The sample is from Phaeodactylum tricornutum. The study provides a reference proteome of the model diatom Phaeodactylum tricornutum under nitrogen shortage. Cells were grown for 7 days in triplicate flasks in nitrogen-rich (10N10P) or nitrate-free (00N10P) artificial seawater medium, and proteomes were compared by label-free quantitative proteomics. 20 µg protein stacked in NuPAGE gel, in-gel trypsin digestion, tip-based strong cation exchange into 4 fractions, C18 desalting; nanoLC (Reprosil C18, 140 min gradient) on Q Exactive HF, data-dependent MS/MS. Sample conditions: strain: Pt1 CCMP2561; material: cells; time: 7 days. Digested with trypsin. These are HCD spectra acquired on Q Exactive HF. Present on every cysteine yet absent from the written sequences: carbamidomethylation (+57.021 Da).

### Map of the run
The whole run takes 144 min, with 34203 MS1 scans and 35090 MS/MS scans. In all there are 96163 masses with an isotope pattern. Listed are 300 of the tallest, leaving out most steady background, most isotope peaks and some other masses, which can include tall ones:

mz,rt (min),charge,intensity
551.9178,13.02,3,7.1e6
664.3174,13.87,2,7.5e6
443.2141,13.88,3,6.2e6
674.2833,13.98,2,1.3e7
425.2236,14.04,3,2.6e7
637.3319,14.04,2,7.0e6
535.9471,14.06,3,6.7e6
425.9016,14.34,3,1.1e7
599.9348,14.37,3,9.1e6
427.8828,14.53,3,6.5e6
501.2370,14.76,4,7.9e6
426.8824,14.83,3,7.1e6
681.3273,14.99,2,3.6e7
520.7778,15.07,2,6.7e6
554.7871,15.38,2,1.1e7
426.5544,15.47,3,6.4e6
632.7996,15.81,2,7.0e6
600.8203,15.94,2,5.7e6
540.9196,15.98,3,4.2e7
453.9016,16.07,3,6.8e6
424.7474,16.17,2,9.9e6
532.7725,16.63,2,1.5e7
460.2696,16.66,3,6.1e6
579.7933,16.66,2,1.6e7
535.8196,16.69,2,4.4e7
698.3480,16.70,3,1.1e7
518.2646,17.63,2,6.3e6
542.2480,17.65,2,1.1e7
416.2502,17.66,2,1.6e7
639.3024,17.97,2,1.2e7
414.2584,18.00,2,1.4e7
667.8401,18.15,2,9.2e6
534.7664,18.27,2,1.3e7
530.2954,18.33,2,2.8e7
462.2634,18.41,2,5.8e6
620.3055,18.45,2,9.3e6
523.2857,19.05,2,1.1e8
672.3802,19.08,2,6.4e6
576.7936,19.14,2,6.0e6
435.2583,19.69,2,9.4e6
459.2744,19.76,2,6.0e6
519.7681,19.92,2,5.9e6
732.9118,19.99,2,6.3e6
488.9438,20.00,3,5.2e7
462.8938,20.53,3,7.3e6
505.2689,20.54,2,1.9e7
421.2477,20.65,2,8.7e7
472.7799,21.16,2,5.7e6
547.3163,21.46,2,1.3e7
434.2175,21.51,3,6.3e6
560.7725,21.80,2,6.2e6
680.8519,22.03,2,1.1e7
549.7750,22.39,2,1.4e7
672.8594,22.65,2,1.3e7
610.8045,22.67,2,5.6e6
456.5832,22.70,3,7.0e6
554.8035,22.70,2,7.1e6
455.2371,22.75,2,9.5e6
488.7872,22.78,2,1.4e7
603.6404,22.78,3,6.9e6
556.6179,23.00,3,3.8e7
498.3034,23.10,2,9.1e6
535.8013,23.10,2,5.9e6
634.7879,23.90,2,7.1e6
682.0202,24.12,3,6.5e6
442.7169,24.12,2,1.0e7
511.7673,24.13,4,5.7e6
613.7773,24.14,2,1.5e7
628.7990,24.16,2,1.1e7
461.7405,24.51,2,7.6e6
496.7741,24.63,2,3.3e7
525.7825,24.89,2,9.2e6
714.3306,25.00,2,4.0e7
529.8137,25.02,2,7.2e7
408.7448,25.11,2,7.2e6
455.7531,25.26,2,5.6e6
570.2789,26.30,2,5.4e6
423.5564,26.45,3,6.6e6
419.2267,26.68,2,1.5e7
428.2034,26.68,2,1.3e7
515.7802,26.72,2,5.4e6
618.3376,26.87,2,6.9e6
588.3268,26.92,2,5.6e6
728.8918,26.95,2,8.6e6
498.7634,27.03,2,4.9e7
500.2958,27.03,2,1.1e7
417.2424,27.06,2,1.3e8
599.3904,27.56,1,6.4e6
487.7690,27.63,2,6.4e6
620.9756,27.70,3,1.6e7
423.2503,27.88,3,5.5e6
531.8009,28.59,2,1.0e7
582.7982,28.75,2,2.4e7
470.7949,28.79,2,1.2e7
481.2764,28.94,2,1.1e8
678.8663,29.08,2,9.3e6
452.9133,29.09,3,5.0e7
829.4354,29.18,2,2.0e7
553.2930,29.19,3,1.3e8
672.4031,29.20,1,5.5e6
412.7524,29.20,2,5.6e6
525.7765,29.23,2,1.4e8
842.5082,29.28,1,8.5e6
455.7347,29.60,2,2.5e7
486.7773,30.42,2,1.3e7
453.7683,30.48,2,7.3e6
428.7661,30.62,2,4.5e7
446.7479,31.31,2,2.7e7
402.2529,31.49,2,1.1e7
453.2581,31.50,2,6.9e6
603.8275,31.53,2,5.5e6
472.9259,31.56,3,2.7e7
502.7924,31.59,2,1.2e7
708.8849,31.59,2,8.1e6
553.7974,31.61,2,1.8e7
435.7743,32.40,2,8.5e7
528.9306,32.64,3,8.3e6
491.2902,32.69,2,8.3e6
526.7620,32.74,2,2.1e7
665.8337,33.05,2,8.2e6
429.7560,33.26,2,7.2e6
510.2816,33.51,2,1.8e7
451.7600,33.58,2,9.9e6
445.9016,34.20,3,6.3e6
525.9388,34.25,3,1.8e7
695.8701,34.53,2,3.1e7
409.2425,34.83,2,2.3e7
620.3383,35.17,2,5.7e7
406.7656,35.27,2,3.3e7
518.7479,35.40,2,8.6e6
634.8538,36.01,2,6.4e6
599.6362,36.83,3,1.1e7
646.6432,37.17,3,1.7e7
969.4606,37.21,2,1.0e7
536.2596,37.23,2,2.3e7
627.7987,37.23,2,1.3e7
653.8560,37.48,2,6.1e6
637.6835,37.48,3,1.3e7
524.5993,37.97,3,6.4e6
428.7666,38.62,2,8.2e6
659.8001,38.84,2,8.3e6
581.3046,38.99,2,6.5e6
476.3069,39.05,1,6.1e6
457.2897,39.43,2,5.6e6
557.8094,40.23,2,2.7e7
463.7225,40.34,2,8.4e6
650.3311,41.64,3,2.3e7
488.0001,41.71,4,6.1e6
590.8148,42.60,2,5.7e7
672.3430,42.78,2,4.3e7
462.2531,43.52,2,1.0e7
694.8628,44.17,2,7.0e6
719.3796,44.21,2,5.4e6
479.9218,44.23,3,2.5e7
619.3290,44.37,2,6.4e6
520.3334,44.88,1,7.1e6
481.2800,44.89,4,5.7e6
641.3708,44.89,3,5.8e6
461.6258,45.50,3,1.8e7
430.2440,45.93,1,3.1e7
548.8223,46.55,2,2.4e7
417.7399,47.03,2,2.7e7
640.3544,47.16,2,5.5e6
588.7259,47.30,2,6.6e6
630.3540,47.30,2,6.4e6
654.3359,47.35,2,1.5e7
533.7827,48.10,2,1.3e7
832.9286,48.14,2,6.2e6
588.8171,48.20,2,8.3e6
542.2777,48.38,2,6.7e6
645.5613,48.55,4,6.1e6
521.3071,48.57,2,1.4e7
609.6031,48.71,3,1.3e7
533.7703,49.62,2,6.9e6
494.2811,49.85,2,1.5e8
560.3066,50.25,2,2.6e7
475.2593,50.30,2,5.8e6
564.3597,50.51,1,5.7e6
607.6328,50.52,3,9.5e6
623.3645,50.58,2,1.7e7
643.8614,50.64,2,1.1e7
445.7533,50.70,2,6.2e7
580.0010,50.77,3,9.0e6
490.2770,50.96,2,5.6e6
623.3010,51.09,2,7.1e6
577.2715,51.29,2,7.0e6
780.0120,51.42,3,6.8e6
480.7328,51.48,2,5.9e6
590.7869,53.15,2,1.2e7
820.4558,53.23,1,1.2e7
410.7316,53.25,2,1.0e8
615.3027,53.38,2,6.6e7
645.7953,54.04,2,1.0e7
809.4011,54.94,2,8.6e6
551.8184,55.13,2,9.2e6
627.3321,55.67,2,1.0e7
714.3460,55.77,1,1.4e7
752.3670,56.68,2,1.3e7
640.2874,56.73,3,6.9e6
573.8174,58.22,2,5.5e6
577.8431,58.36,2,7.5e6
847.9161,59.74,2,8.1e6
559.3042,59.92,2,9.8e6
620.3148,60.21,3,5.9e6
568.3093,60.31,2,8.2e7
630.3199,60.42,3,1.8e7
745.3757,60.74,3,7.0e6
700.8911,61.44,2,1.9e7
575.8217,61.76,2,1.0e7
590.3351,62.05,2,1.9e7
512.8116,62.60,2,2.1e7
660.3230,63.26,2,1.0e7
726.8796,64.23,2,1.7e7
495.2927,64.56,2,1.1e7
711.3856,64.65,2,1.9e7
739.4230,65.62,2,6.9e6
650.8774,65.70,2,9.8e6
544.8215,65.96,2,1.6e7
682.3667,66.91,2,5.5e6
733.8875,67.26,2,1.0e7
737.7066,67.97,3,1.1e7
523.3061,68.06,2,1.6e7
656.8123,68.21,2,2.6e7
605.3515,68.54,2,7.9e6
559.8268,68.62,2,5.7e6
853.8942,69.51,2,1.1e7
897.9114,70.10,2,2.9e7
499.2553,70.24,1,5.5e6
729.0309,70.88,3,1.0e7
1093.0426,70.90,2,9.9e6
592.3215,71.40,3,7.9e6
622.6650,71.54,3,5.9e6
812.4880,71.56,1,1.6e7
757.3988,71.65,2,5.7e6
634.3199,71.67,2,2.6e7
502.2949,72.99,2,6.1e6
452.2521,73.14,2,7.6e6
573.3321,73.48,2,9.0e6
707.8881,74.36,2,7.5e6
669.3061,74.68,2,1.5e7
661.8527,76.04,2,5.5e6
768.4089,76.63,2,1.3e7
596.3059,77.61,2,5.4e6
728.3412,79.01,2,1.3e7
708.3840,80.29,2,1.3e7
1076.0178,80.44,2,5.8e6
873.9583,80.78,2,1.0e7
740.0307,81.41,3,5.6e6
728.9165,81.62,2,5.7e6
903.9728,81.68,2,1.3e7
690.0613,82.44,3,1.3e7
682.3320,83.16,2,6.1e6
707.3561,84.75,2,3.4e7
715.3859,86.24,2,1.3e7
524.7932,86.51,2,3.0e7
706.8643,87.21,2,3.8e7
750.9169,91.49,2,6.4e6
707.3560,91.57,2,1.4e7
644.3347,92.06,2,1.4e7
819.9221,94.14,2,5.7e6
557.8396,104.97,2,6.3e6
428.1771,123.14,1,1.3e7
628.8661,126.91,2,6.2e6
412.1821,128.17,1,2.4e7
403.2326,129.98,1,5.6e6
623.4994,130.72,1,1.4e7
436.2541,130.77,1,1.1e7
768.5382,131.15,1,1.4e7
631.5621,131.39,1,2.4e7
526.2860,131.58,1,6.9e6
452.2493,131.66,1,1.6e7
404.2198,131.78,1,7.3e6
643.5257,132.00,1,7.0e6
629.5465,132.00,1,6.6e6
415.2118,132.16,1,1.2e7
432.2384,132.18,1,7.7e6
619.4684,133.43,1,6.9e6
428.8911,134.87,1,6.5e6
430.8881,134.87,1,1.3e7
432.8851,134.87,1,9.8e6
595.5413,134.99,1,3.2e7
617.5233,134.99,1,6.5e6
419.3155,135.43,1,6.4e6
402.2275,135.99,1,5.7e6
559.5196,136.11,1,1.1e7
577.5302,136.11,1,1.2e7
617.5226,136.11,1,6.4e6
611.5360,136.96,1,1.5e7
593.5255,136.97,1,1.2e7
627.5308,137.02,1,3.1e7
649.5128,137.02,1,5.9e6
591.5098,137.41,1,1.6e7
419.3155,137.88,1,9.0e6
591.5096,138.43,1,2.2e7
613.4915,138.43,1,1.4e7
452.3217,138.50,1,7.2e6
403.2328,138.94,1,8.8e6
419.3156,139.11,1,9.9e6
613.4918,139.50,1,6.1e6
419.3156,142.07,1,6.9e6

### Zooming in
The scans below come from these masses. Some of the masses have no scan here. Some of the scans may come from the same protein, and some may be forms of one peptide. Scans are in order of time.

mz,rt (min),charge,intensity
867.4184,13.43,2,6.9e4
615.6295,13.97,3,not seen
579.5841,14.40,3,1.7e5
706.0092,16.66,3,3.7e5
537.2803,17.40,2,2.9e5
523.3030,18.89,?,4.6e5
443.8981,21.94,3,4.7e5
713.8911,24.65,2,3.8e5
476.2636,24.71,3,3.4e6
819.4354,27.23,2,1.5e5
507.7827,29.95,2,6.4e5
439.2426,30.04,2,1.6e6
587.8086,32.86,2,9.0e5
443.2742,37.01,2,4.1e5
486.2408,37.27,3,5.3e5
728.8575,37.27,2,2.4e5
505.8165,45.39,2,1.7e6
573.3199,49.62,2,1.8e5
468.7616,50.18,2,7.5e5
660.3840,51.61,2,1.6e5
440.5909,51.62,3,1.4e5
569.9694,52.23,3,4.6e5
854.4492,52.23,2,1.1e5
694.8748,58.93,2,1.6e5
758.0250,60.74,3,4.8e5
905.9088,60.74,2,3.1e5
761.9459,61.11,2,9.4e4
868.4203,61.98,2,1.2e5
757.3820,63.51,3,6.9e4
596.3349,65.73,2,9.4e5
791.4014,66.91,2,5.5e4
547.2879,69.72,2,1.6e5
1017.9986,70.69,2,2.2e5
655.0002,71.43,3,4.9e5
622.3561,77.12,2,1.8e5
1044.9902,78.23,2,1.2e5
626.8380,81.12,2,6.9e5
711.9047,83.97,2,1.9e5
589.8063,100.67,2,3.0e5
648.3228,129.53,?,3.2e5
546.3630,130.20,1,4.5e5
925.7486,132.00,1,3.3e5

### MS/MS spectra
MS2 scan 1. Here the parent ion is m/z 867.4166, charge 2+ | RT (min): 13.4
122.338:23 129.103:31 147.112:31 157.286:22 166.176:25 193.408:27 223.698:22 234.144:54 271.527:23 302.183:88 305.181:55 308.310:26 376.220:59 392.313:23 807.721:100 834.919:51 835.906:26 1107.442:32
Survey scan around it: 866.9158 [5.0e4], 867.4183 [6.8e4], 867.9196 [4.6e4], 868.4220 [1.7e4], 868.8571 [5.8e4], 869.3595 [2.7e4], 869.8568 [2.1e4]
Sequences that fit:
#1 GRNPQTGEEM[+15.9949]QIAASK isolated at M+1 (85%)
#2 none of these (15%)
Source protein: Uncharacterized protein (PTTT1_LOCUS31731, A0A8J9T6X2)
Marked peaks:
* 129.103 = y1-H2O+
* 147.112 = y1+
* 234.144 = y2+
* 305.181 = y3+
* 376.220 = y4+
* 834.919 = prec-CH4SO++

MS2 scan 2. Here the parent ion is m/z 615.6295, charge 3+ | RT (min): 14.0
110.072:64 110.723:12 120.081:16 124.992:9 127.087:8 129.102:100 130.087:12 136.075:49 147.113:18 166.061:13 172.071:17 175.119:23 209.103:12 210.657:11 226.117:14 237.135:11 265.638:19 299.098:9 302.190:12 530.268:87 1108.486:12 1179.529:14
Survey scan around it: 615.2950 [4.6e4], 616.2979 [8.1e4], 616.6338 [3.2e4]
Sequences that fit:
#1 GNSGIVHAGYDDKPGSNR isolated at M+1 (90%)
Source protein: Glycerol-3-phosphate dehydrogenase (PHATRDRAFT_38067, B7G4V0)
Marked peaks:
* 110.072 = imm(H)
* 136.075 = imm(Y)
* 172.071 = b2+
* 175.119 = y1+
* 209.103 = HA internal
* 237.135 = VH internal
* 265.638 = y5++
* 299.098 = b4-NH3+
* 530.268 = y5+
* 1179.529 = y11+

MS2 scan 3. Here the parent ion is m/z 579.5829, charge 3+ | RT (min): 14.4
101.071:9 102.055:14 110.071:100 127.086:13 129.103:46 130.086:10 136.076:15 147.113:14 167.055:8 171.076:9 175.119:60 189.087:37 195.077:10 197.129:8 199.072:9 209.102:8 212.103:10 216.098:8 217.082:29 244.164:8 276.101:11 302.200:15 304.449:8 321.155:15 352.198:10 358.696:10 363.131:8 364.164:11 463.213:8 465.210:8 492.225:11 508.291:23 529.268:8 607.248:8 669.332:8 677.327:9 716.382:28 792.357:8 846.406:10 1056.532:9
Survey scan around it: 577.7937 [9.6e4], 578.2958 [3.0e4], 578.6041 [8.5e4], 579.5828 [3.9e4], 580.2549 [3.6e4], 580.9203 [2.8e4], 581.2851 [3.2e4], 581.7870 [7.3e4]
Sequences that fit:
#1 TLHPYGM[+15.9949]AGGEDGACGK (90%)
Source protein: 5-oxoprolinase (PTTT1_LOCUS31126, A0A8J9SC64)
Marked peaks:
* 102.055 = imm(E)
* 110.071 = imm(H)
* 129.103 = y1-H2O+
* 130.086 = y1-NH3+
* 136.076 = imm(Y)
* 147.113 = y1+
* 197.129 = b2-H2O+
* 276.101 = GM[+15.9949]A internal
* 352.198 = b3+
* 364.164 = y3+
* 492.225 = y5+
* 607.248 = y6+
* 669.332 = b6+

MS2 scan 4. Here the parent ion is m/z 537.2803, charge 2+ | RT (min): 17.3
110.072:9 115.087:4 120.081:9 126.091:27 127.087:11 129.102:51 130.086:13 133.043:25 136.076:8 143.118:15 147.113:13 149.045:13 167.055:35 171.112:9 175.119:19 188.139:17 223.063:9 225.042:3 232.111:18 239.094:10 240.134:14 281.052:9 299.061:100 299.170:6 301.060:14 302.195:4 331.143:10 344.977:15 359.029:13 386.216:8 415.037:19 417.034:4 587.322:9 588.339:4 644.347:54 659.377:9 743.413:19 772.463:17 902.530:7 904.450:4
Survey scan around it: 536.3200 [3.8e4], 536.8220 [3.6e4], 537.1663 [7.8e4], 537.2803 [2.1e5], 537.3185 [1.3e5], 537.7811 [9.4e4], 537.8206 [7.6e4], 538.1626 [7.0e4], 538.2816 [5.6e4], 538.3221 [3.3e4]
Sequences that fit:
#1 VACVGGGQLGR (99%)
Source protein: phosphoribosylaminoimidazole carboxylase (PHATRDRAFT_56626, B7FS21)
Marked peaks:
* 133.043 = imm(C(cam))
* 143.118 = a2+
* 171.112 = b2+
* 175.119 = y1+
* 299.170 = GQL internal
* 331.143 = b3+
* 587.322 = y6+
* 644.347 = y7+
* 743.413 = y8+

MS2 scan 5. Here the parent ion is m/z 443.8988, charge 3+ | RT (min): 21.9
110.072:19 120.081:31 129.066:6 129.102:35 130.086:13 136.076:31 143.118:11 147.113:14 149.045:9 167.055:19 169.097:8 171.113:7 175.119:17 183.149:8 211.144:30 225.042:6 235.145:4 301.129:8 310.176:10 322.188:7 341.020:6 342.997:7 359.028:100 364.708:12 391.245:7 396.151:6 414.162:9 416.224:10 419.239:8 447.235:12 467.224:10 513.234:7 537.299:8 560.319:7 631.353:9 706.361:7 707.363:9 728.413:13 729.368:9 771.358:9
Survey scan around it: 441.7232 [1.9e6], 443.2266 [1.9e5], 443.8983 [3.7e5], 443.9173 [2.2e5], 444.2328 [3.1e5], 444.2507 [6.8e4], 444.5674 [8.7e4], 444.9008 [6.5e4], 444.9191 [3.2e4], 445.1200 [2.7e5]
Sequences that fit:
#1 QESSVAPALHYK (99%)
Source protein: PI31 proteasome regulator N-terminal domain-containing protein (PTTT1_LOCUS53658, A0A8J9X9A2)
Marked peaks:
* 110.072 = imm(H)
* 129.102 = y1-H2O+
* 130.086 = y1-NH3+
* 136.076 = imm(Y)
* 147.113 = y1+
* 310.176 = y2+
* 322.188 = ALH internal
* 364.708 = y6++
* 414.162 = b4-H2O+
* 419.239 = PALH internal
* 447.235 = y3+
* 513.234 = b5-H2O+
* 560.319 = y4+
* 631.353 = y5+
* 728.413 = y6+

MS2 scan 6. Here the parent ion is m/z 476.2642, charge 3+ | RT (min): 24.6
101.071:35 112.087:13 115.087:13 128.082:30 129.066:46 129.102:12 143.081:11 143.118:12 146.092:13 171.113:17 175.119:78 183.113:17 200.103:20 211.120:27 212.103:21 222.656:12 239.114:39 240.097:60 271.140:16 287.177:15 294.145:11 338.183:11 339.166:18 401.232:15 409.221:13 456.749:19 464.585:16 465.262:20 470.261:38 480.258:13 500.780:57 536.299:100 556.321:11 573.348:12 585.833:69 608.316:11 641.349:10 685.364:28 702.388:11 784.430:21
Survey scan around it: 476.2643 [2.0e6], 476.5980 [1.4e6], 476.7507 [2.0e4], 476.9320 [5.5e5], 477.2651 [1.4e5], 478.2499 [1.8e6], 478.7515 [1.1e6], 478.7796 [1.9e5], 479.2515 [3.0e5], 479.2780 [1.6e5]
Sequences that fit:
#1 QQVAAQVEELRR (99%)
Source protein: EH domain-containing protein (PHATRDRAFT_42442, B7FRA9)
Marked peaks:
* 101.071 = a1+
* 112.087 = imm(R-NH3)
* 115.087 = AA-CO internal
* 143.081 = AA internal
* 143.118 = VA-CO internal
* 171.113 = VA internal
* 175.119 = y1+
* 200.103 = AQ internal
* 222.656 = y3++
* 239.114 = b2-H2O+
* 240.097 = b2-NH3+
* 271.140 = AAQ internal
* 287.177 = y4++
* 338.183 = b3-H2O+
* 339.166 = b3-NH3+
* 401.232 = y6++
* 409.221 = b4-H2O+
* 456.749 = y7-NH3++
* 465.262 = y7++
* 470.261 = prec-H2O+++
* 480.258 = b5-H2O+
* 500.780 = y8++
* 536.299 = y9++
* 556.321 = y4-NH3+
* 573.348 = y4+
* 585.833 = y10++
* 608.316 = b6-H2O+
* 641.349 = y11-NH3++
* 685.364 = y5-NH3+
* 702.388 = y5+
* 784.430 = y6-NH3+

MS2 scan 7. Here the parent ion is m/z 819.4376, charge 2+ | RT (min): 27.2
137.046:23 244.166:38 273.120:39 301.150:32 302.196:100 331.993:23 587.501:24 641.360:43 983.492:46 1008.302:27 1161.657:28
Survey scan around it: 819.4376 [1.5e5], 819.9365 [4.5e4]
Sequences that fit:
#1 VSNALAVGGNNPTAGAPK (60%)
#2 none of these (40%)
Source protein: phosphoribosylaminoimidazole carboxylase (PHATRDRAFT_56626, B7FS21), if the peptide is right
Marked peaks:
* 244.166 = y2+
* 273.120 = SNA internal
* 301.150 = b3+
* 641.360 = y7+
* 983.492 = y11+

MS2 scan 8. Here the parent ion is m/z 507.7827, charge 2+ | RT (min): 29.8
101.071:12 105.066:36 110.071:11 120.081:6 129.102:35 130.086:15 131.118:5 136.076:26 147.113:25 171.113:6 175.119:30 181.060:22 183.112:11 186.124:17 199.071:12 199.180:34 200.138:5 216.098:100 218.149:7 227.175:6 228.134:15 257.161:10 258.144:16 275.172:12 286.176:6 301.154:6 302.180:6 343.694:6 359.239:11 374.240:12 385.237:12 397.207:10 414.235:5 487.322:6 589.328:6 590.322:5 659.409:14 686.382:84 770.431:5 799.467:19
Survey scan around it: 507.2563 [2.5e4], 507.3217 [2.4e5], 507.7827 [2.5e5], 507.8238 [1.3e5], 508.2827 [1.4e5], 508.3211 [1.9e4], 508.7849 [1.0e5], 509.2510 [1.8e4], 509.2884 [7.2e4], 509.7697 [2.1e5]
Sequences that fit:
#1 SQLPTEALR (99%)
Source protein: EH domain-containing protein (PHATRDRAFT_42442, B7FRA9)
Marked peaks:
* 101.071 = imm(Q)
* 175.119 = y1+
* 199.071 = b2-NH3+
* 216.098 = b2+
* 343.694 = y6++
* 359.239 = y3+
* 589.328 = y5+
* 686.382 = y6+
* 799.467 = y7+

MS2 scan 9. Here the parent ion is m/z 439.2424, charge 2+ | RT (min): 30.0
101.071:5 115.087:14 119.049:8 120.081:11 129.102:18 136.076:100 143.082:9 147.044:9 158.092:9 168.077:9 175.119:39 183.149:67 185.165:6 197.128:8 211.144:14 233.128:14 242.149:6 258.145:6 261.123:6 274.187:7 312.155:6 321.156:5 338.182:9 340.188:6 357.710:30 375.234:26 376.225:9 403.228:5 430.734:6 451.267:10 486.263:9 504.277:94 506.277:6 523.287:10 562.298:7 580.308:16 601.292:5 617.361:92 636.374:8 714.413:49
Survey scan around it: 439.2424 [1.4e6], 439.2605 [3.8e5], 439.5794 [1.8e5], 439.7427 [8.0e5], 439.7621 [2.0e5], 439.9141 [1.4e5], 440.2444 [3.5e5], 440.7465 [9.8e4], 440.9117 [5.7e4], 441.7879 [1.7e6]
Sequences that fit:
#1 YPIESIR (98%)
Source protein: Pyruvate kinase (PTTT1_LOCUS19982, A0A8J9TBN6)
Marked peaks:
* 136.076 = imm(Y)
* 158.092 = y1-NH3+
* 175.119 = y1+
* 183.149 = PI-CO internal
* 211.144 = PI internal
* 233.128 = a2+
* 261.123 = b2+
* 340.188 = PIE internal
* 357.710 = y6++
* 375.234 = y3+
* 486.263 = y4-H2O+
* 504.277 = y4+
* 617.361 = y5+
* 714.413 = y6+

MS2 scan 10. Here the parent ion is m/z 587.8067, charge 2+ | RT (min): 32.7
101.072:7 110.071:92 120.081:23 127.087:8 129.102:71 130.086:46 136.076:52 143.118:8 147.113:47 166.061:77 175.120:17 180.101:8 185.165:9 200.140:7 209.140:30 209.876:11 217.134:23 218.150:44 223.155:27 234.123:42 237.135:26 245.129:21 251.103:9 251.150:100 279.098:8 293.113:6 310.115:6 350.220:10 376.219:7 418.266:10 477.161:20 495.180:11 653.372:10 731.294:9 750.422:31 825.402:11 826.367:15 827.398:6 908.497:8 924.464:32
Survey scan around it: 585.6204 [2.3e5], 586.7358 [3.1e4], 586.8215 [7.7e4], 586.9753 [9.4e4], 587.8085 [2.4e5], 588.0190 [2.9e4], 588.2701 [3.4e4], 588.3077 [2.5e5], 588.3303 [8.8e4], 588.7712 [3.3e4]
Sequences that fit:
#1 IHVDYESIAK (98%)
Source protein: Pyruvate kinase (PTTT1_LOCUS19982, A0A8J9TBN6)
Marked peaks:
* 110.071 = imm(H)
* 129.102 = y1-H2O+
* 130.086 = y1-NH3+
* 136.076 = imm(Y)
* 147.113 = y1+
* 200.140 = y2-H2O+
* 209.140 = HV-CO internal
* 218.150 = y2+
* 223.155 = a2+
* 237.135 = HV internal
* 251.103 = DY-CO internal
* 251.150 = b2+
* 279.098 = DY internal
* 293.113 = YE internal
* 350.220 = b3+
* 418.266 = y4+
* 825.402 = y7+
* 826.367 = b7-H2O+
* 924.464 = y8+

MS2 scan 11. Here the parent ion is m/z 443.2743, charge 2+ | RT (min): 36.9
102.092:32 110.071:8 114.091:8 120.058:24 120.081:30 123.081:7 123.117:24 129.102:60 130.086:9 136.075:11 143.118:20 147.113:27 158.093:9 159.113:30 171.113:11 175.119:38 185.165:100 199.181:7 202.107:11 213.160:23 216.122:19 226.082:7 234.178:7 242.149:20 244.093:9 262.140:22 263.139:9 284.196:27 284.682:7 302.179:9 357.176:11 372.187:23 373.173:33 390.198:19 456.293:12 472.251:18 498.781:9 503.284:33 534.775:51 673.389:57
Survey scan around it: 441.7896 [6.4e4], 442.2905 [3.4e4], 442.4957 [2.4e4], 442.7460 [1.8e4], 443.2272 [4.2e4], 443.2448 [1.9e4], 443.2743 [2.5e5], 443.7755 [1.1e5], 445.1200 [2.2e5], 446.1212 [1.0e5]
Sequences that fit:
#1 VLGIIQDK (99%)
Source protein: phosphoribosylaminoimidazole carboxylase (PHATRDRAFT_56626, B7FS21)
Marked peaks:
* 129.102 = y1-H2O+
* 130.086 = y1-NH3+
* 147.113 = y1+
* 185.165 = a2+
* 213.160 = b2+
* 262.140 = y2+
* 284.196 = LGI internal
* 357.176 = IQD internal
* 372.187 = y3-H2O+
* 373.173 = y3-NH3+
* 390.198 = y3+
* 503.284 = y4+
* 673.389 = y6+

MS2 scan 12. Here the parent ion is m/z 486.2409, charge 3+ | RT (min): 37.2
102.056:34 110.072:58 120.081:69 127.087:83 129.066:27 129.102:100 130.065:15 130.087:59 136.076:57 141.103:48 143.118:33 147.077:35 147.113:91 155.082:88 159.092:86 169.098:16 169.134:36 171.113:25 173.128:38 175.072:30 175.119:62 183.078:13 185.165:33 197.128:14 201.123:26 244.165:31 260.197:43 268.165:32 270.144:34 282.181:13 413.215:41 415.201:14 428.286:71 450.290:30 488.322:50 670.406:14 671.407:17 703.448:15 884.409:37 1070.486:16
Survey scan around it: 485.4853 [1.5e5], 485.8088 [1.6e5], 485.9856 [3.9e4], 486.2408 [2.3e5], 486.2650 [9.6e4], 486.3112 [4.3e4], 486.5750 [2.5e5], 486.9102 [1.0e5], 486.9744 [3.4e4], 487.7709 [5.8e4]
Sequences that fit:
#1 SSIVWNEDLHEK (90%)
Source protein: Pyruvate kinase (PTTT1_LOCUS19982, A0A8J9TBN6)
Marked peaks:
* 102.056 = imm(E)
* 110.072 = imm(H)
* 129.102 = y1-H2O+
* 130.087 = y1-NH3+
* 147.077 = a2+
* 147.113 = y1+
* 159.092 = imm(W)
* 175.072 = b2+
* 270.144 = b3-H2O+
* 413.215 = y3+
* 884.409 = y7+
* 1070.486 = y8+

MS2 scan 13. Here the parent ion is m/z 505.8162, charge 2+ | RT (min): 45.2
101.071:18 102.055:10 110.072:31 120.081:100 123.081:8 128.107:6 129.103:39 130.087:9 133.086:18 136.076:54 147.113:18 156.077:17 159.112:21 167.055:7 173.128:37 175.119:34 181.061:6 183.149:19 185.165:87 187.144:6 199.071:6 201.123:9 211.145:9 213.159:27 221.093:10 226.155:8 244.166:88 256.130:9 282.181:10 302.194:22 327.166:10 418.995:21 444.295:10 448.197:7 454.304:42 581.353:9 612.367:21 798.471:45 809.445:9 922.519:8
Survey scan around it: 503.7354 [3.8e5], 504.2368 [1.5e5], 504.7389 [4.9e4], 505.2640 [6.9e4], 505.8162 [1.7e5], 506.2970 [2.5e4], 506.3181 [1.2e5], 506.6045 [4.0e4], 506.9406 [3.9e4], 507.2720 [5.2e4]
Sequences that fit:
#1 VLSVSAPLPK (99%)
Source protein: Helicase-associated domain-containing protein (PTTT1_LOCUS37929, A0A8J9X6K0)
Marked peaks:
* 129.103 = y1-H2O+
* 130.087 = y1-NH3+
* 147.113 = y1+
* 185.165 = a2+
* 213.159 = b2+
* 226.155 = y2-H2O+
* 244.166 = y2+
* 256.130 = SAP internal
* 282.181 = b3-H2O+
* 454.304 = y4+
* 612.367 = y6+
* 798.471 = y8+

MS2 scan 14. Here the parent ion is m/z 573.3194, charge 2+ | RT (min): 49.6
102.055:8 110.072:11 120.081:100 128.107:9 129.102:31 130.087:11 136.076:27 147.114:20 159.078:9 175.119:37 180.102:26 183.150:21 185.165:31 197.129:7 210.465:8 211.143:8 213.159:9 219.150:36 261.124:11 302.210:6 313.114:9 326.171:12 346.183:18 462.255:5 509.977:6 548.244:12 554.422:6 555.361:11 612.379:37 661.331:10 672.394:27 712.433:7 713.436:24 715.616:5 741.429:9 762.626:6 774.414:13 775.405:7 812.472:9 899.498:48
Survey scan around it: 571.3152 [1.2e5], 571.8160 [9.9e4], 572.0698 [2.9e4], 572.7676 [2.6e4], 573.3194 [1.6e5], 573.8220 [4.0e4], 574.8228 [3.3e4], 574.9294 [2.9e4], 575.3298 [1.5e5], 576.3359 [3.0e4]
Sequences that fit:
#1 VFSAEGPGLIR (99%)
Source protein: ATP-grasp domain-containing protein (PHATRDRAFT_37283, B7G2N1)
Marked peaks:
* 102.055 = imm(E)
* 120.081 = imm(F)
* 159.078 = SA internal
* 175.119 = y1+
* 219.150 = a2+
* 555.361 = y5+
* 612.379 = y6+
* 741.429 = y7+
* 812.472 = y8+
* 899.498 = y9+

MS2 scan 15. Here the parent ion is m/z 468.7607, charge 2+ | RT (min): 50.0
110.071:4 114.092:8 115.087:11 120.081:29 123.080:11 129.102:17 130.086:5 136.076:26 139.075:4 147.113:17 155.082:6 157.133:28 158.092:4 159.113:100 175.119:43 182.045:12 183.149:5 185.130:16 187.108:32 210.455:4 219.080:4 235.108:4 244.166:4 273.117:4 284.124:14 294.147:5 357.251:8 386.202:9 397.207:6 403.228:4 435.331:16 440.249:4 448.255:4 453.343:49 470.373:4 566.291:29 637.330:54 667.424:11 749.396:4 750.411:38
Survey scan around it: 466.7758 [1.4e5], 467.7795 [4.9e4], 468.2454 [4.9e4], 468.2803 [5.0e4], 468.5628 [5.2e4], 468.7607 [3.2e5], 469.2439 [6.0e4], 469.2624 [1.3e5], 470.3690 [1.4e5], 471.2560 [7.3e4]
Sequences that fit:
#1 SVIAYLDR (99%)
Source protein: Pyruvate kinase (PTTT1_LOCUS19982, A0A8J9TBN6)
Marked peaks:
* 136.076 = imm(Y)
* 157.133 = IA-CO internal
* 158.092 = y1-NH3+
* 159.113 = a2+
* 175.119 = y1+
* 185.130 = IA internal
* 187.108 = b2+
* 235.108 = AY internal
* 273.117 = y2-NH3+
* 386.202 = y3-NH3+
* 403.228 = y3+
* 566.291 = y4+
* 637.330 = y5+
* 750.411 = y6+

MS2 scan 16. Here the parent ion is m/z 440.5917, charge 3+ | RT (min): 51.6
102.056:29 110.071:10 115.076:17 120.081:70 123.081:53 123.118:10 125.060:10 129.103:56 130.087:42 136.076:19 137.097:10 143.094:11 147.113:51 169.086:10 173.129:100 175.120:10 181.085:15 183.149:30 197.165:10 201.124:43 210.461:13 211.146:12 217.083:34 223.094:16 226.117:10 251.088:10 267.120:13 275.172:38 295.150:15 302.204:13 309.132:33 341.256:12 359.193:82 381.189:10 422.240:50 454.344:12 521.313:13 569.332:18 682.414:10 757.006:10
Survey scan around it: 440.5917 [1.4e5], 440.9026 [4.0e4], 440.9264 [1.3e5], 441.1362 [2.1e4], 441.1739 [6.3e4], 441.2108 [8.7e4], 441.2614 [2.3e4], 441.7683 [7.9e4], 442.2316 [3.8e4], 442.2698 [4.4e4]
Sequences that fit:
#1 KVLLESEVFGAK (99%)
Source protein: ATP synthase subunit b, chloroplastic (atpF, A0T0E9)
Marked peaks:
* 102.056 = imm(E)
* 120.081 = imm(F)
* 129.103 = y1-H2O+
* 130.087 = y1-NH3+
* 147.113 = y1+
* 201.124 = y2-NH3+
* 211.146 = b2-NH3+
* 275.172 = y3+
* 341.256 = b3+
* 422.240 = y4+
* 454.344 = b4+
* 521.313 = y5+

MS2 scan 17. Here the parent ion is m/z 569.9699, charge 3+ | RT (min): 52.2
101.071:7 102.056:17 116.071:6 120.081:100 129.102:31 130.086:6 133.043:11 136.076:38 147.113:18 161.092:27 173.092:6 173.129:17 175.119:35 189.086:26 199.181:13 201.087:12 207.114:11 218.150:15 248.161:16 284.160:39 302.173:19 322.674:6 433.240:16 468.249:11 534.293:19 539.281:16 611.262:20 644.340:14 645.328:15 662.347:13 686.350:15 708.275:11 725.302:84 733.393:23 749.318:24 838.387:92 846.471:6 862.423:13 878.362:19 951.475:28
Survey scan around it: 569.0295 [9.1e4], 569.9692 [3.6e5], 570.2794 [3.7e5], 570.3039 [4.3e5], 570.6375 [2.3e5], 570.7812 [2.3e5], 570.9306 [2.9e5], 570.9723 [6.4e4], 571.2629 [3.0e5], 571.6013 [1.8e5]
Sequences that fit:
#1 KADFVTALAEQTGQTK (90%)
Source protein: Uncharacterized protein (PTTT1_LOCUS31731, A0A8J9T6X2)
Marked peaks:
* 101.071 = imm(Q)
* 102.056 = imm(E)
* 116.071 = y2-NH3++
* 120.081 = imm(F)
* 129.102 = y1-H2O+
* 130.086 = y1-NH3+
* 147.113 = y1+
* 248.161 = y2+
* 322.674 = b6-H2O++
* 433.240 = y4+
* 534.293 = y5+
* 644.340 = b6-H2O+
* 645.328 = b6-NH3+
* 662.347 = b6+
* 733.393 = b7+
* 846.471 = b8+
* 862.423 = y8+

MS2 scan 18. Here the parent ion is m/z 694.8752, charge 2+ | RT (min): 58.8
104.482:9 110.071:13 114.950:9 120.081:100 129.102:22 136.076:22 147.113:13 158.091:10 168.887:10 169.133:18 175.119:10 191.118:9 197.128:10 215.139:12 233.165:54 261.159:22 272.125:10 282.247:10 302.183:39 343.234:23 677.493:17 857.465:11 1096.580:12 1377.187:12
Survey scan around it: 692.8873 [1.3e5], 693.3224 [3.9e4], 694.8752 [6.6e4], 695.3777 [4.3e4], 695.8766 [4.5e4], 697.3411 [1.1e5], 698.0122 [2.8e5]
Sequences that fit:
#1 LFAEAALQSDPVK (75%)
#2 none of these (25%)
Source protein: AB hydrolase-1 domain-containing protein (PTTT1_LOCUS54450, A0A8J9X9G7), if the peptide is right
Marked peaks:
* 120.081 = imm(F)
* 129.102 = y1-H2O+
* 147.113 = y1+
* 169.133 = PV-CO internal
* 197.128 = PV internal
* 233.165 = a2+
* 261.159 = b2+
* 272.125 = AEA internal
* 343.234 = y3+
* 857.465 = y8+

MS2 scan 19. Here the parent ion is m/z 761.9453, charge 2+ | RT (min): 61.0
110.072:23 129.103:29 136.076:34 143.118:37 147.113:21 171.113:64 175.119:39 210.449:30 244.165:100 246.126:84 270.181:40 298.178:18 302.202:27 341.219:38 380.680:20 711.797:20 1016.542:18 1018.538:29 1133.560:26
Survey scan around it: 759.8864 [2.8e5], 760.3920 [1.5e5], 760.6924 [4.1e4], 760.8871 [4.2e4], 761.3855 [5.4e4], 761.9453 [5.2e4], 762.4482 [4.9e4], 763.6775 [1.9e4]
Sequences that fit:
#1 AVVAVTDATQPLIPK (90%)
Source protein: Helicase-associated domain-containing protein (PTTT1_LOCUS37929, A0A8J9X6K0)
Marked peaks:
* 129.103 = y1-H2O+
* 143.118 = a2+
* 147.113 = y1+
* 171.113 = b2+
* 244.165 = y2+
* 270.181 = b3+
* 341.219 = b4+

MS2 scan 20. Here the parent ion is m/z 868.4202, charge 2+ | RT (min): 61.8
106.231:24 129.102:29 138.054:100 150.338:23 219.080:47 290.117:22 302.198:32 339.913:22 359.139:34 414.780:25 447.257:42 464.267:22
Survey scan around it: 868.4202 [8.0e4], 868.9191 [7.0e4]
Sequences that fit:
#1 AM[+15.9949]ASVAWEADQIVNSK (60%)
#2 none of these (40%)
Source protein: Pyruvate kinase (PTTT1_LOCUS19982, A0A8J9TBN6), if the peptide is right
Marked peaks:
* 129.102 = y1-H2O+
* 219.080 = b2+
* 290.117 = b3+
* 359.139 = b4-H2O+
* 447.257 = y4+

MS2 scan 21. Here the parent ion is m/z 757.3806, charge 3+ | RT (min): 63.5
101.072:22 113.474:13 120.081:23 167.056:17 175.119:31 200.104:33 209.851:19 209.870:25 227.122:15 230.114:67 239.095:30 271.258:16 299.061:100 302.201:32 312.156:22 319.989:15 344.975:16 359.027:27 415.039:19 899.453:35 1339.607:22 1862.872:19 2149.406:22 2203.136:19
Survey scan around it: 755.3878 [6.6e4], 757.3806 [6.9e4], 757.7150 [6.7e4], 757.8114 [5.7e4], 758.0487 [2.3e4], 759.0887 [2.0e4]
Sequences that fit: no confident match

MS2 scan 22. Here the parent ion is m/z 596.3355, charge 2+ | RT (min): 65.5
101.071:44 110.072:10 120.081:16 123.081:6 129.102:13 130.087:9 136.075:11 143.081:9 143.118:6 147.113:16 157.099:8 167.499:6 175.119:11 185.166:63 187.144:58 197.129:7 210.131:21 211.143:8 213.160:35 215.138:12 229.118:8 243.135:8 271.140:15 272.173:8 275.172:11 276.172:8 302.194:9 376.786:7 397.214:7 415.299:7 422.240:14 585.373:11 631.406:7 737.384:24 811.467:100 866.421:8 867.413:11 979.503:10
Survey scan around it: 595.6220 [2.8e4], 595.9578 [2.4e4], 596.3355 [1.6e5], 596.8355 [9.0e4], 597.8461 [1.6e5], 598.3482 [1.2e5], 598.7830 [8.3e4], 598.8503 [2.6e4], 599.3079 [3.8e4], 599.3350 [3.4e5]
Compared with scan 16, the neutral mass is about 128.10 Da lighter. Shared peaks include scan 16's y1+, y3+ and y4+. Shifted by that mass: that scan's b3+ to 213.160 (b2+ here).
Sequences that fit:
#1 VLLESEVFGAK (99%)
Source protein: ATP synthase subunit b, chloroplastic (atpF, A0T0E9)
Marked peaks:
* 120.081 = imm(F)
* 129.102 = y1-H2O+
* 130.087 = y1-NH3+
* 147.113 = y1+
* 185.166 = a2+
* 213.160 = b2+
* 275.172 = y3+
* 422.240 = y4+
* 737.384 = y7+
* 866.421 = y8+
* 979.503 = y9+

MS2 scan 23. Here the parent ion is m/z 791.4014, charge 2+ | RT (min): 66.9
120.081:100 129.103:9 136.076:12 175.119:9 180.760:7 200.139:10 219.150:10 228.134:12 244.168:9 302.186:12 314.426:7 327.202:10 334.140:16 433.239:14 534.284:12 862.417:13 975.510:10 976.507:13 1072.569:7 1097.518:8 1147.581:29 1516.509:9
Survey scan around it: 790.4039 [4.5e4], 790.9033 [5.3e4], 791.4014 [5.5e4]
Sequences that fit:
#1 ADFVTALAEQTGQTK isolated at M+2 (90%)
Source protein: Uncharacterized protein (PTTT1_LOCUS31731, A0A8J9T6X2)
Marked peaks:
* 120.081 = imm(F)
* 129.103 = y1-H2O+
* 334.140 = b3+
* 433.239 = y4+
* 534.284 = y5+
* 862.417 = y8+
* 975.510 = y9+
* 976.507 = y9+ isotope
* 1147.581 = b11+

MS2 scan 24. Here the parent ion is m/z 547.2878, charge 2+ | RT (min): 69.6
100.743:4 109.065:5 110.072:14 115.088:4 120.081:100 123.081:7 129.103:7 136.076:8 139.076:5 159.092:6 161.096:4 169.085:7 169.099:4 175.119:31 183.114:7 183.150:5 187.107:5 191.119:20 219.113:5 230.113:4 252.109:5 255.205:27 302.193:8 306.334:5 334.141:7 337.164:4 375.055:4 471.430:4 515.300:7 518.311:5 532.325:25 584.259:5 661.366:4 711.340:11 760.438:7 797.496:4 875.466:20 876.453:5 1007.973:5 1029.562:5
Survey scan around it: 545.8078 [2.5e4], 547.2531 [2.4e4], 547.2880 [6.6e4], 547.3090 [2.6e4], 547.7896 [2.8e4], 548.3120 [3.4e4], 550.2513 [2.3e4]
Sequences that fit:
#1 FADVEPFLR (99%)
Source protein: ATP-grasp domain-containing protein (PHATRDRAFT_37283, B7G2N1)
Marked peaks:
* 120.081 = imm(F)
* 175.119 = y1+
* 191.119 = a2+
* 219.113 = b2+
* 334.141 = b3+
* 515.300 = y4-NH3+
* 532.325 = y4+
* 661.366 = y5+
* 760.438 = y6+
* 875.466 = y7+

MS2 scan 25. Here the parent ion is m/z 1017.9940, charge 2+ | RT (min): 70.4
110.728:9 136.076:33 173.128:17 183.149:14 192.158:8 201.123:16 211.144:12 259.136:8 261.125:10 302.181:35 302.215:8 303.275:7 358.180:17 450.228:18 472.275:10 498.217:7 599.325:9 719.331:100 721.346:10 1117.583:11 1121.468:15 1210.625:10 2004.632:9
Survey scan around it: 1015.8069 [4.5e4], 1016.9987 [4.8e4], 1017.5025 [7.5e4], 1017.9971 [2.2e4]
Sequences that fit:
#1 SIIPIM[+15.9949]LQSEADPGDSSTR isolated at M+2 (50%)
#2 SIIPIM[+15.9949]LQ[+0.9840]SEADPGDSSTR isolated at M+1 (10%)
#3 none of these (40%)
The extra dalton could be deamidation or an isotope peak.
Source protein: Pyruvate kinase (PTTT1_LOCUS19982, A0A8J9TBN6), if the peptide is right
Marked peaks (best match):
* 173.128 = a2+
* 183.149 = IP-CO internal
* 201.123 = b2+
* 211.144 = IP internal
* 259.136 = y2-NH3+
* 261.125 = IM[+15.9949] internal
* 358.180 = PIM[+15.9949] internal
* 450.228 = y4+
* 599.325 = PIM[+15.9949]LQ internal
* 719.331 = y7+
* 1121.468 = y11+

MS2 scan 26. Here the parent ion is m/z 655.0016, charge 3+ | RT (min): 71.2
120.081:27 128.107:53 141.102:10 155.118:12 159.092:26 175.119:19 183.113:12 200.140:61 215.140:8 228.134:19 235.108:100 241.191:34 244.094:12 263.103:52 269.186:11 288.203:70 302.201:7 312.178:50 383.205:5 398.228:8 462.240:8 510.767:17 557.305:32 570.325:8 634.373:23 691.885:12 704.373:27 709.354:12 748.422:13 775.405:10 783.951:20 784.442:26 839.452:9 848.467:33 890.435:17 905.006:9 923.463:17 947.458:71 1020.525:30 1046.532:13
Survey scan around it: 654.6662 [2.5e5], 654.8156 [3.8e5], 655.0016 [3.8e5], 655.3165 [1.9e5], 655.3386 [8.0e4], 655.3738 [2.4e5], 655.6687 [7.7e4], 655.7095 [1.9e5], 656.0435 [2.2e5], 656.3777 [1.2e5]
Sequences that fit:
#1 NIWTIADQPPTNALDHR isolated at M+1 (85%)
#2 none of these (15%)
Source protein: EH domain-containing protein (PHATRDRAFT_42442, B7FRA9)
Marked peaks:
* 159.092 = imm(W)
* 175.119 = y1+
* 200.140 = a2+
* 228.134 = b2+
* 312.178 = y2+
* 462.240 = y8++
* 510.767 = y9++
* 923.463 = y8+
* 1020.525 = y9+

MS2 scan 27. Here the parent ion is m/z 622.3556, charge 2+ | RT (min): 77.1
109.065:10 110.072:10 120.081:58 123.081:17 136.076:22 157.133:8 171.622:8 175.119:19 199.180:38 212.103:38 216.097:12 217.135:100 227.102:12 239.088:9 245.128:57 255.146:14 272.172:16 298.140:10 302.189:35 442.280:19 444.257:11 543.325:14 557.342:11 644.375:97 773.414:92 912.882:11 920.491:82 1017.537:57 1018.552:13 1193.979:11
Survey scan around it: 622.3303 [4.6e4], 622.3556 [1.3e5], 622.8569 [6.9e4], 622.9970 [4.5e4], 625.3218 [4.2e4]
Sequences that fit:
#1 LLPFETTPLGR (99%)
Source protein: AB hydrolase-1 domain-containing protein (PTTT1_LOCUS54450, A0A8J9X9G7)
Marked peaks:
* 120.081 = imm(F)
* 175.119 = y1+
* 199.180 = a2+
* 217.135 = PF-CO internal
* 245.128 = PF internal
* 442.280 = y4+
* 543.325 = y5+
* 644.375 = y6+
* 773.414 = y7+
* 920.491 = y8+
* 1017.537 = y9+

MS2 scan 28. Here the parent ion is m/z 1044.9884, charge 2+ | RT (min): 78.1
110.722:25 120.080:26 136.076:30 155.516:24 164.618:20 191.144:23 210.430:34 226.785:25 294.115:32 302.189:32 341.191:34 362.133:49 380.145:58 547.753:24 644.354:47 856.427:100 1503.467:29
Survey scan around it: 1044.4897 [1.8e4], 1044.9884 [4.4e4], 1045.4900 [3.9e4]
Sequences that fit:
#1 YESIFAEYTQPDGFVHGK isolated at M+1 (60%)
#2 none of these (40%)
Source protein: EH domain-containing protein (PHATRDRAFT_42442, B7FRA9), if the peptide is right
Marked peaks:
* 120.080 = imm(F)
* 136.076 = imm(Y)
* 341.191 = y3+
* 362.133 = b3-H2O+
* 380.145 = b3+
* 644.354 = y6+
* 856.427 = y8+

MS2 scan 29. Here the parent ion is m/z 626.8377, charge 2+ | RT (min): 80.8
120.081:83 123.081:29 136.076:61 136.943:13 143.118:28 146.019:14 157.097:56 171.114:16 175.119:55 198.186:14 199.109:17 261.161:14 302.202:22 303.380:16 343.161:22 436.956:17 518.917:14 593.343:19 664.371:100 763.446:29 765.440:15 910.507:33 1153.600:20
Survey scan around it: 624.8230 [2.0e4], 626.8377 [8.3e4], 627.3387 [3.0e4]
Sequences that fit:
#1 VGADFVAASFIR (99%)
Source protein: Pyruvate kinase (PTTT1_LOCUS19982, A0A8J9TBN6)
Marked peaks:
* 120.081 = imm(F)
* 143.118 = VA-CO internal
* 157.097 = b2+
* 171.114 = VA internal
* 175.119 = y1+
* 261.161 = FI internal
* 343.161 = b4+
* 593.343 = y5+
* 664.371 = y6+
* 763.446 = y7+
* 910.507 = y8+
* 1153.600 = y11+

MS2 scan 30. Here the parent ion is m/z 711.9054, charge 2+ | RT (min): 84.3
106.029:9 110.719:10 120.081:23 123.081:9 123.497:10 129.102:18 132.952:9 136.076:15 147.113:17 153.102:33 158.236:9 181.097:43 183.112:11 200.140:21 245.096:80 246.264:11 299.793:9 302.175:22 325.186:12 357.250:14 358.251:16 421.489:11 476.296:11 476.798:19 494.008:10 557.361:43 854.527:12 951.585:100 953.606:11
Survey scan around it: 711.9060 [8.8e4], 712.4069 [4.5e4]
Sequences that fit:
#1 NLPM[+15.9949]PPSLPLSLK (90%)
Source protein: EH domain-containing protein (PHATRDRAFT_42442, B7FRA9)
Marked peaks:
* 129.102 = y1-H2O+
* 147.113 = y1+
* 200.140 = a2+
* 325.186 = b3+
* 476.296 = y9++
* 557.361 = y5+
* 854.527 = y8+
* 951.585 = y9+

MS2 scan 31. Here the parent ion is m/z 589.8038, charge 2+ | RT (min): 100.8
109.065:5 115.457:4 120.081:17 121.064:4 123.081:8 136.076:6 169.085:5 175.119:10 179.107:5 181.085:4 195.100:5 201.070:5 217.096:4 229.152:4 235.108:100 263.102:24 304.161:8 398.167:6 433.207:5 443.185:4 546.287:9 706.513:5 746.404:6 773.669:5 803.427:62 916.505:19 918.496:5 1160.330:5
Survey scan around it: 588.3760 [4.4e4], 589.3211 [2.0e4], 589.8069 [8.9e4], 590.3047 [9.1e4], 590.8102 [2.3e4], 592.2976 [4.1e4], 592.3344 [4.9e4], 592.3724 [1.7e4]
Sequences that fit:
#1 DFLGSLLEER (99%)
Source protein: ATP synthase subunit b, chloroplastic (atpF, A0T0E9)
Marked peaks:
* 120.081 = imm(F)
* 175.119 = y1+
* 235.108 = a2+
* 263.102 = b2+
* 304.161 = y2+
* 433.207 = b4+
* 546.287 = y4+
* 746.404 = b7+
* 803.427 = y7+
* 916.505 = y8+

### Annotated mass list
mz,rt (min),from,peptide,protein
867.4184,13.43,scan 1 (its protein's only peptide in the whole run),GRNPQTGEEM[+15.9949]QIAASK isolated at M+1,Uncharacterized protein (A0A8J9T6X2) (rests on one peptide)
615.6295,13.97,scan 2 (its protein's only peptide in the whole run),GNSGIVHAGYDDKPGSNR isolated at M+1,Glycerol-3-phosphate dehydrogenase (B7G4V0) (rests on one peptide)
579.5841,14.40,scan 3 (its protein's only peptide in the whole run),TLHPYGM[+15.9949]AGGEDGACGK,5-oxoprolinase (A0A8J9SC64) (rests on one peptide)
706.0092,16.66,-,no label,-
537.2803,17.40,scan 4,VACVGGGQLGR,phosphoribosylaminoimidazole carboxylase (B7FS21)
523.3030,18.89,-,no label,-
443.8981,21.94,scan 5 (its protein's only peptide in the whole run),QESSVAPALHYK,PI31 proteasome regulator N-terminal domain-containing protein (A0A8J9X9A2) (rests on one peptide)
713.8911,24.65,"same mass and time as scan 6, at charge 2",QQVAAQVEELRR,EH domain-containing protein (B7FRA9)
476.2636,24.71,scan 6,QQVAAQVEELRR,EH domain-containing protein (B7FRA9)
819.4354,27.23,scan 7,VSNALAVGGNNPTAGAPK (uncertain),"phosphoribosylaminoimidazole carboxylase (B7FS21), if the peptide is right"
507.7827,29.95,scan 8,SQLPTEALR,EH domain-containing protein (B7FRA9)
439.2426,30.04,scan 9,YPIESIR,Pyruvate kinase (A0A8J9TBN6)
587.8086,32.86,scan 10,IHVDYESIAK,Pyruvate kinase (A0A8J9TBN6)
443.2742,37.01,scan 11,VLGIIQDK,phosphoribosylaminoimidazole carboxylase (B7FS21)
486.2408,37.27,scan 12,SSIVWNEDLHEK,Pyruvate kinase (A0A8J9TBN6)
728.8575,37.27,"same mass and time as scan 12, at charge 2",SSIVWNEDLHEK,Pyruvate kinase (A0A8J9TBN6)
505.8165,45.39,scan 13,VLSVSAPLPK,Helicase-associated domain-containing protein (A0A8J9X6K0)
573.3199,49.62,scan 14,VFSAEGPGLIR,ATP-grasp domain-containing protein (B7G2N1)
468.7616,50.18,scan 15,SVIAYLDR,Pyruvate kinase (A0A8J9TBN6)
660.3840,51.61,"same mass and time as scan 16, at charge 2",KVLLESEVFGAK,atpF
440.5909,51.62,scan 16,KVLLESEVFGAK,atpF
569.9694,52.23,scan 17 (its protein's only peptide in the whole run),KADFVTALAEQTGQTK,Uncharacterized protein (A0A8J9T6X2) (rests on one peptide)
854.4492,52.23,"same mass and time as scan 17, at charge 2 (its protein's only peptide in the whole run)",KADFVTALAEQTGQTK,Uncharacterized protein (A0A8J9T6X2) (rests on one peptide)
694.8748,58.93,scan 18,LFAEAALQSDPVK (uncertain),"AB hydrolase-1 domain-containing protein (A0A8J9X9G7), if the peptide is right"
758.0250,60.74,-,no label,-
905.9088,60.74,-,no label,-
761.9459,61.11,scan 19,AVVAVTDATQPLIPK,Helicase-associated domain-containing protein (A0A8J9X6K0)
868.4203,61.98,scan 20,AM[+15.9949]ASVAWEADQIVNSK (uncertain),"Pyruvate kinase (A0A8J9TBN6), if the peptide is right"
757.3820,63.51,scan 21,no label,-
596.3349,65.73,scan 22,VLLESEVFGAK,atpF
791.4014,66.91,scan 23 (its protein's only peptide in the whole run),ADFVTALAEQTGQTK isolated at M+2,Uncharacterized protein (A0A8J9T6X2) (rests on one peptide)
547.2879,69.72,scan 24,FADVEPFLR,ATP-grasp domain-containing protein (B7G2N1)
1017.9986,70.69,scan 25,SIIPIM[+15.9949]LQSEADPGDSSTR isolated at M+2 (only a guess),"Pyruvate kinase (A0A8J9TBN6), if the peptide is right"
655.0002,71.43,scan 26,NIWTIADQPPTNALDHR isolated at M+1,EH domain-containing protein (B7FRA9)
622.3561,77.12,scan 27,LLPFETTPLGR,AB hydrolase-1 domain-containing protein (A0A8J9X9G7)
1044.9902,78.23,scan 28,YESIFAEYTQPDGFVHGK isolated at M+1 (uncertain),"EH domain-containing protein (B7FRA9), if the peptide is right"
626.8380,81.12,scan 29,VGADFVAASFIR,Pyruvate kinase (A0A8J9TBN6)
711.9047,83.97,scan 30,NLPM[+15.9949]PPSLPLSLK,EH domain-containing protein (B7FRA9)
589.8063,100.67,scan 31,DFLGSLLEER,atpF
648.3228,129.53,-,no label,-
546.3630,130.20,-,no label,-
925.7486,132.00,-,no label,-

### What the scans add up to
- Scans 1, 17 and 23: 3 peptides of Uncharacterized protein (PTTT1_LOCUS31731, A0A8J9T6X2). These scans cover residues 1-16 and 58-73 of its 90 residues.
- Scans 4 and 11: 2 peptides of phosphoribosylaminoimidazole carboxylase (PHATRDRAFT_56626, B7FS21). These scans cover residues 25-35 and 121-128 of its 608 residues. Scan 7 may belong here too.
- Scans 6, 8, 26 and 30: 4 peptides of EH domain-containing protein (PHATRDRAFT_42442, B7FRA9). These scans cover residues 49-74, 275-287 and 806-817 of its 980 residues. Scan 28 may belong here too.
- Scans 9, 10, 12, 15 and 29: 5 peptides of Pyruvate kinase (PTTT1_LOCUS19982, A0A8J9TBN6). These scans cover residues 157-166, 237-248, 255-262, 383-389 and 406-417 of its 554 residues. Scans 20 and 25 may belong here too.
- Scans 13 and 19: 2 peptides of Helicase-associated domain-containing protein (PTTT1_LOCUS37929, A0A8J9X6K0). These scans cover residues 15-24 and 55-69 of its 349 residues.
- Scans 14 and 24: 2 peptides of ATP-grasp domain-containing protein (PHATRDRAFT_37283, B7G2N1). These scans cover residues 548-558 and 718-726 of its 1033 residues.
- Scans 16, 22 and 31: 3 peptides of ATP synthase subunit b, chloroplastic (atpF, A0T0E9). These scans cover residues 44-53 and 101-112 of its 179 residues.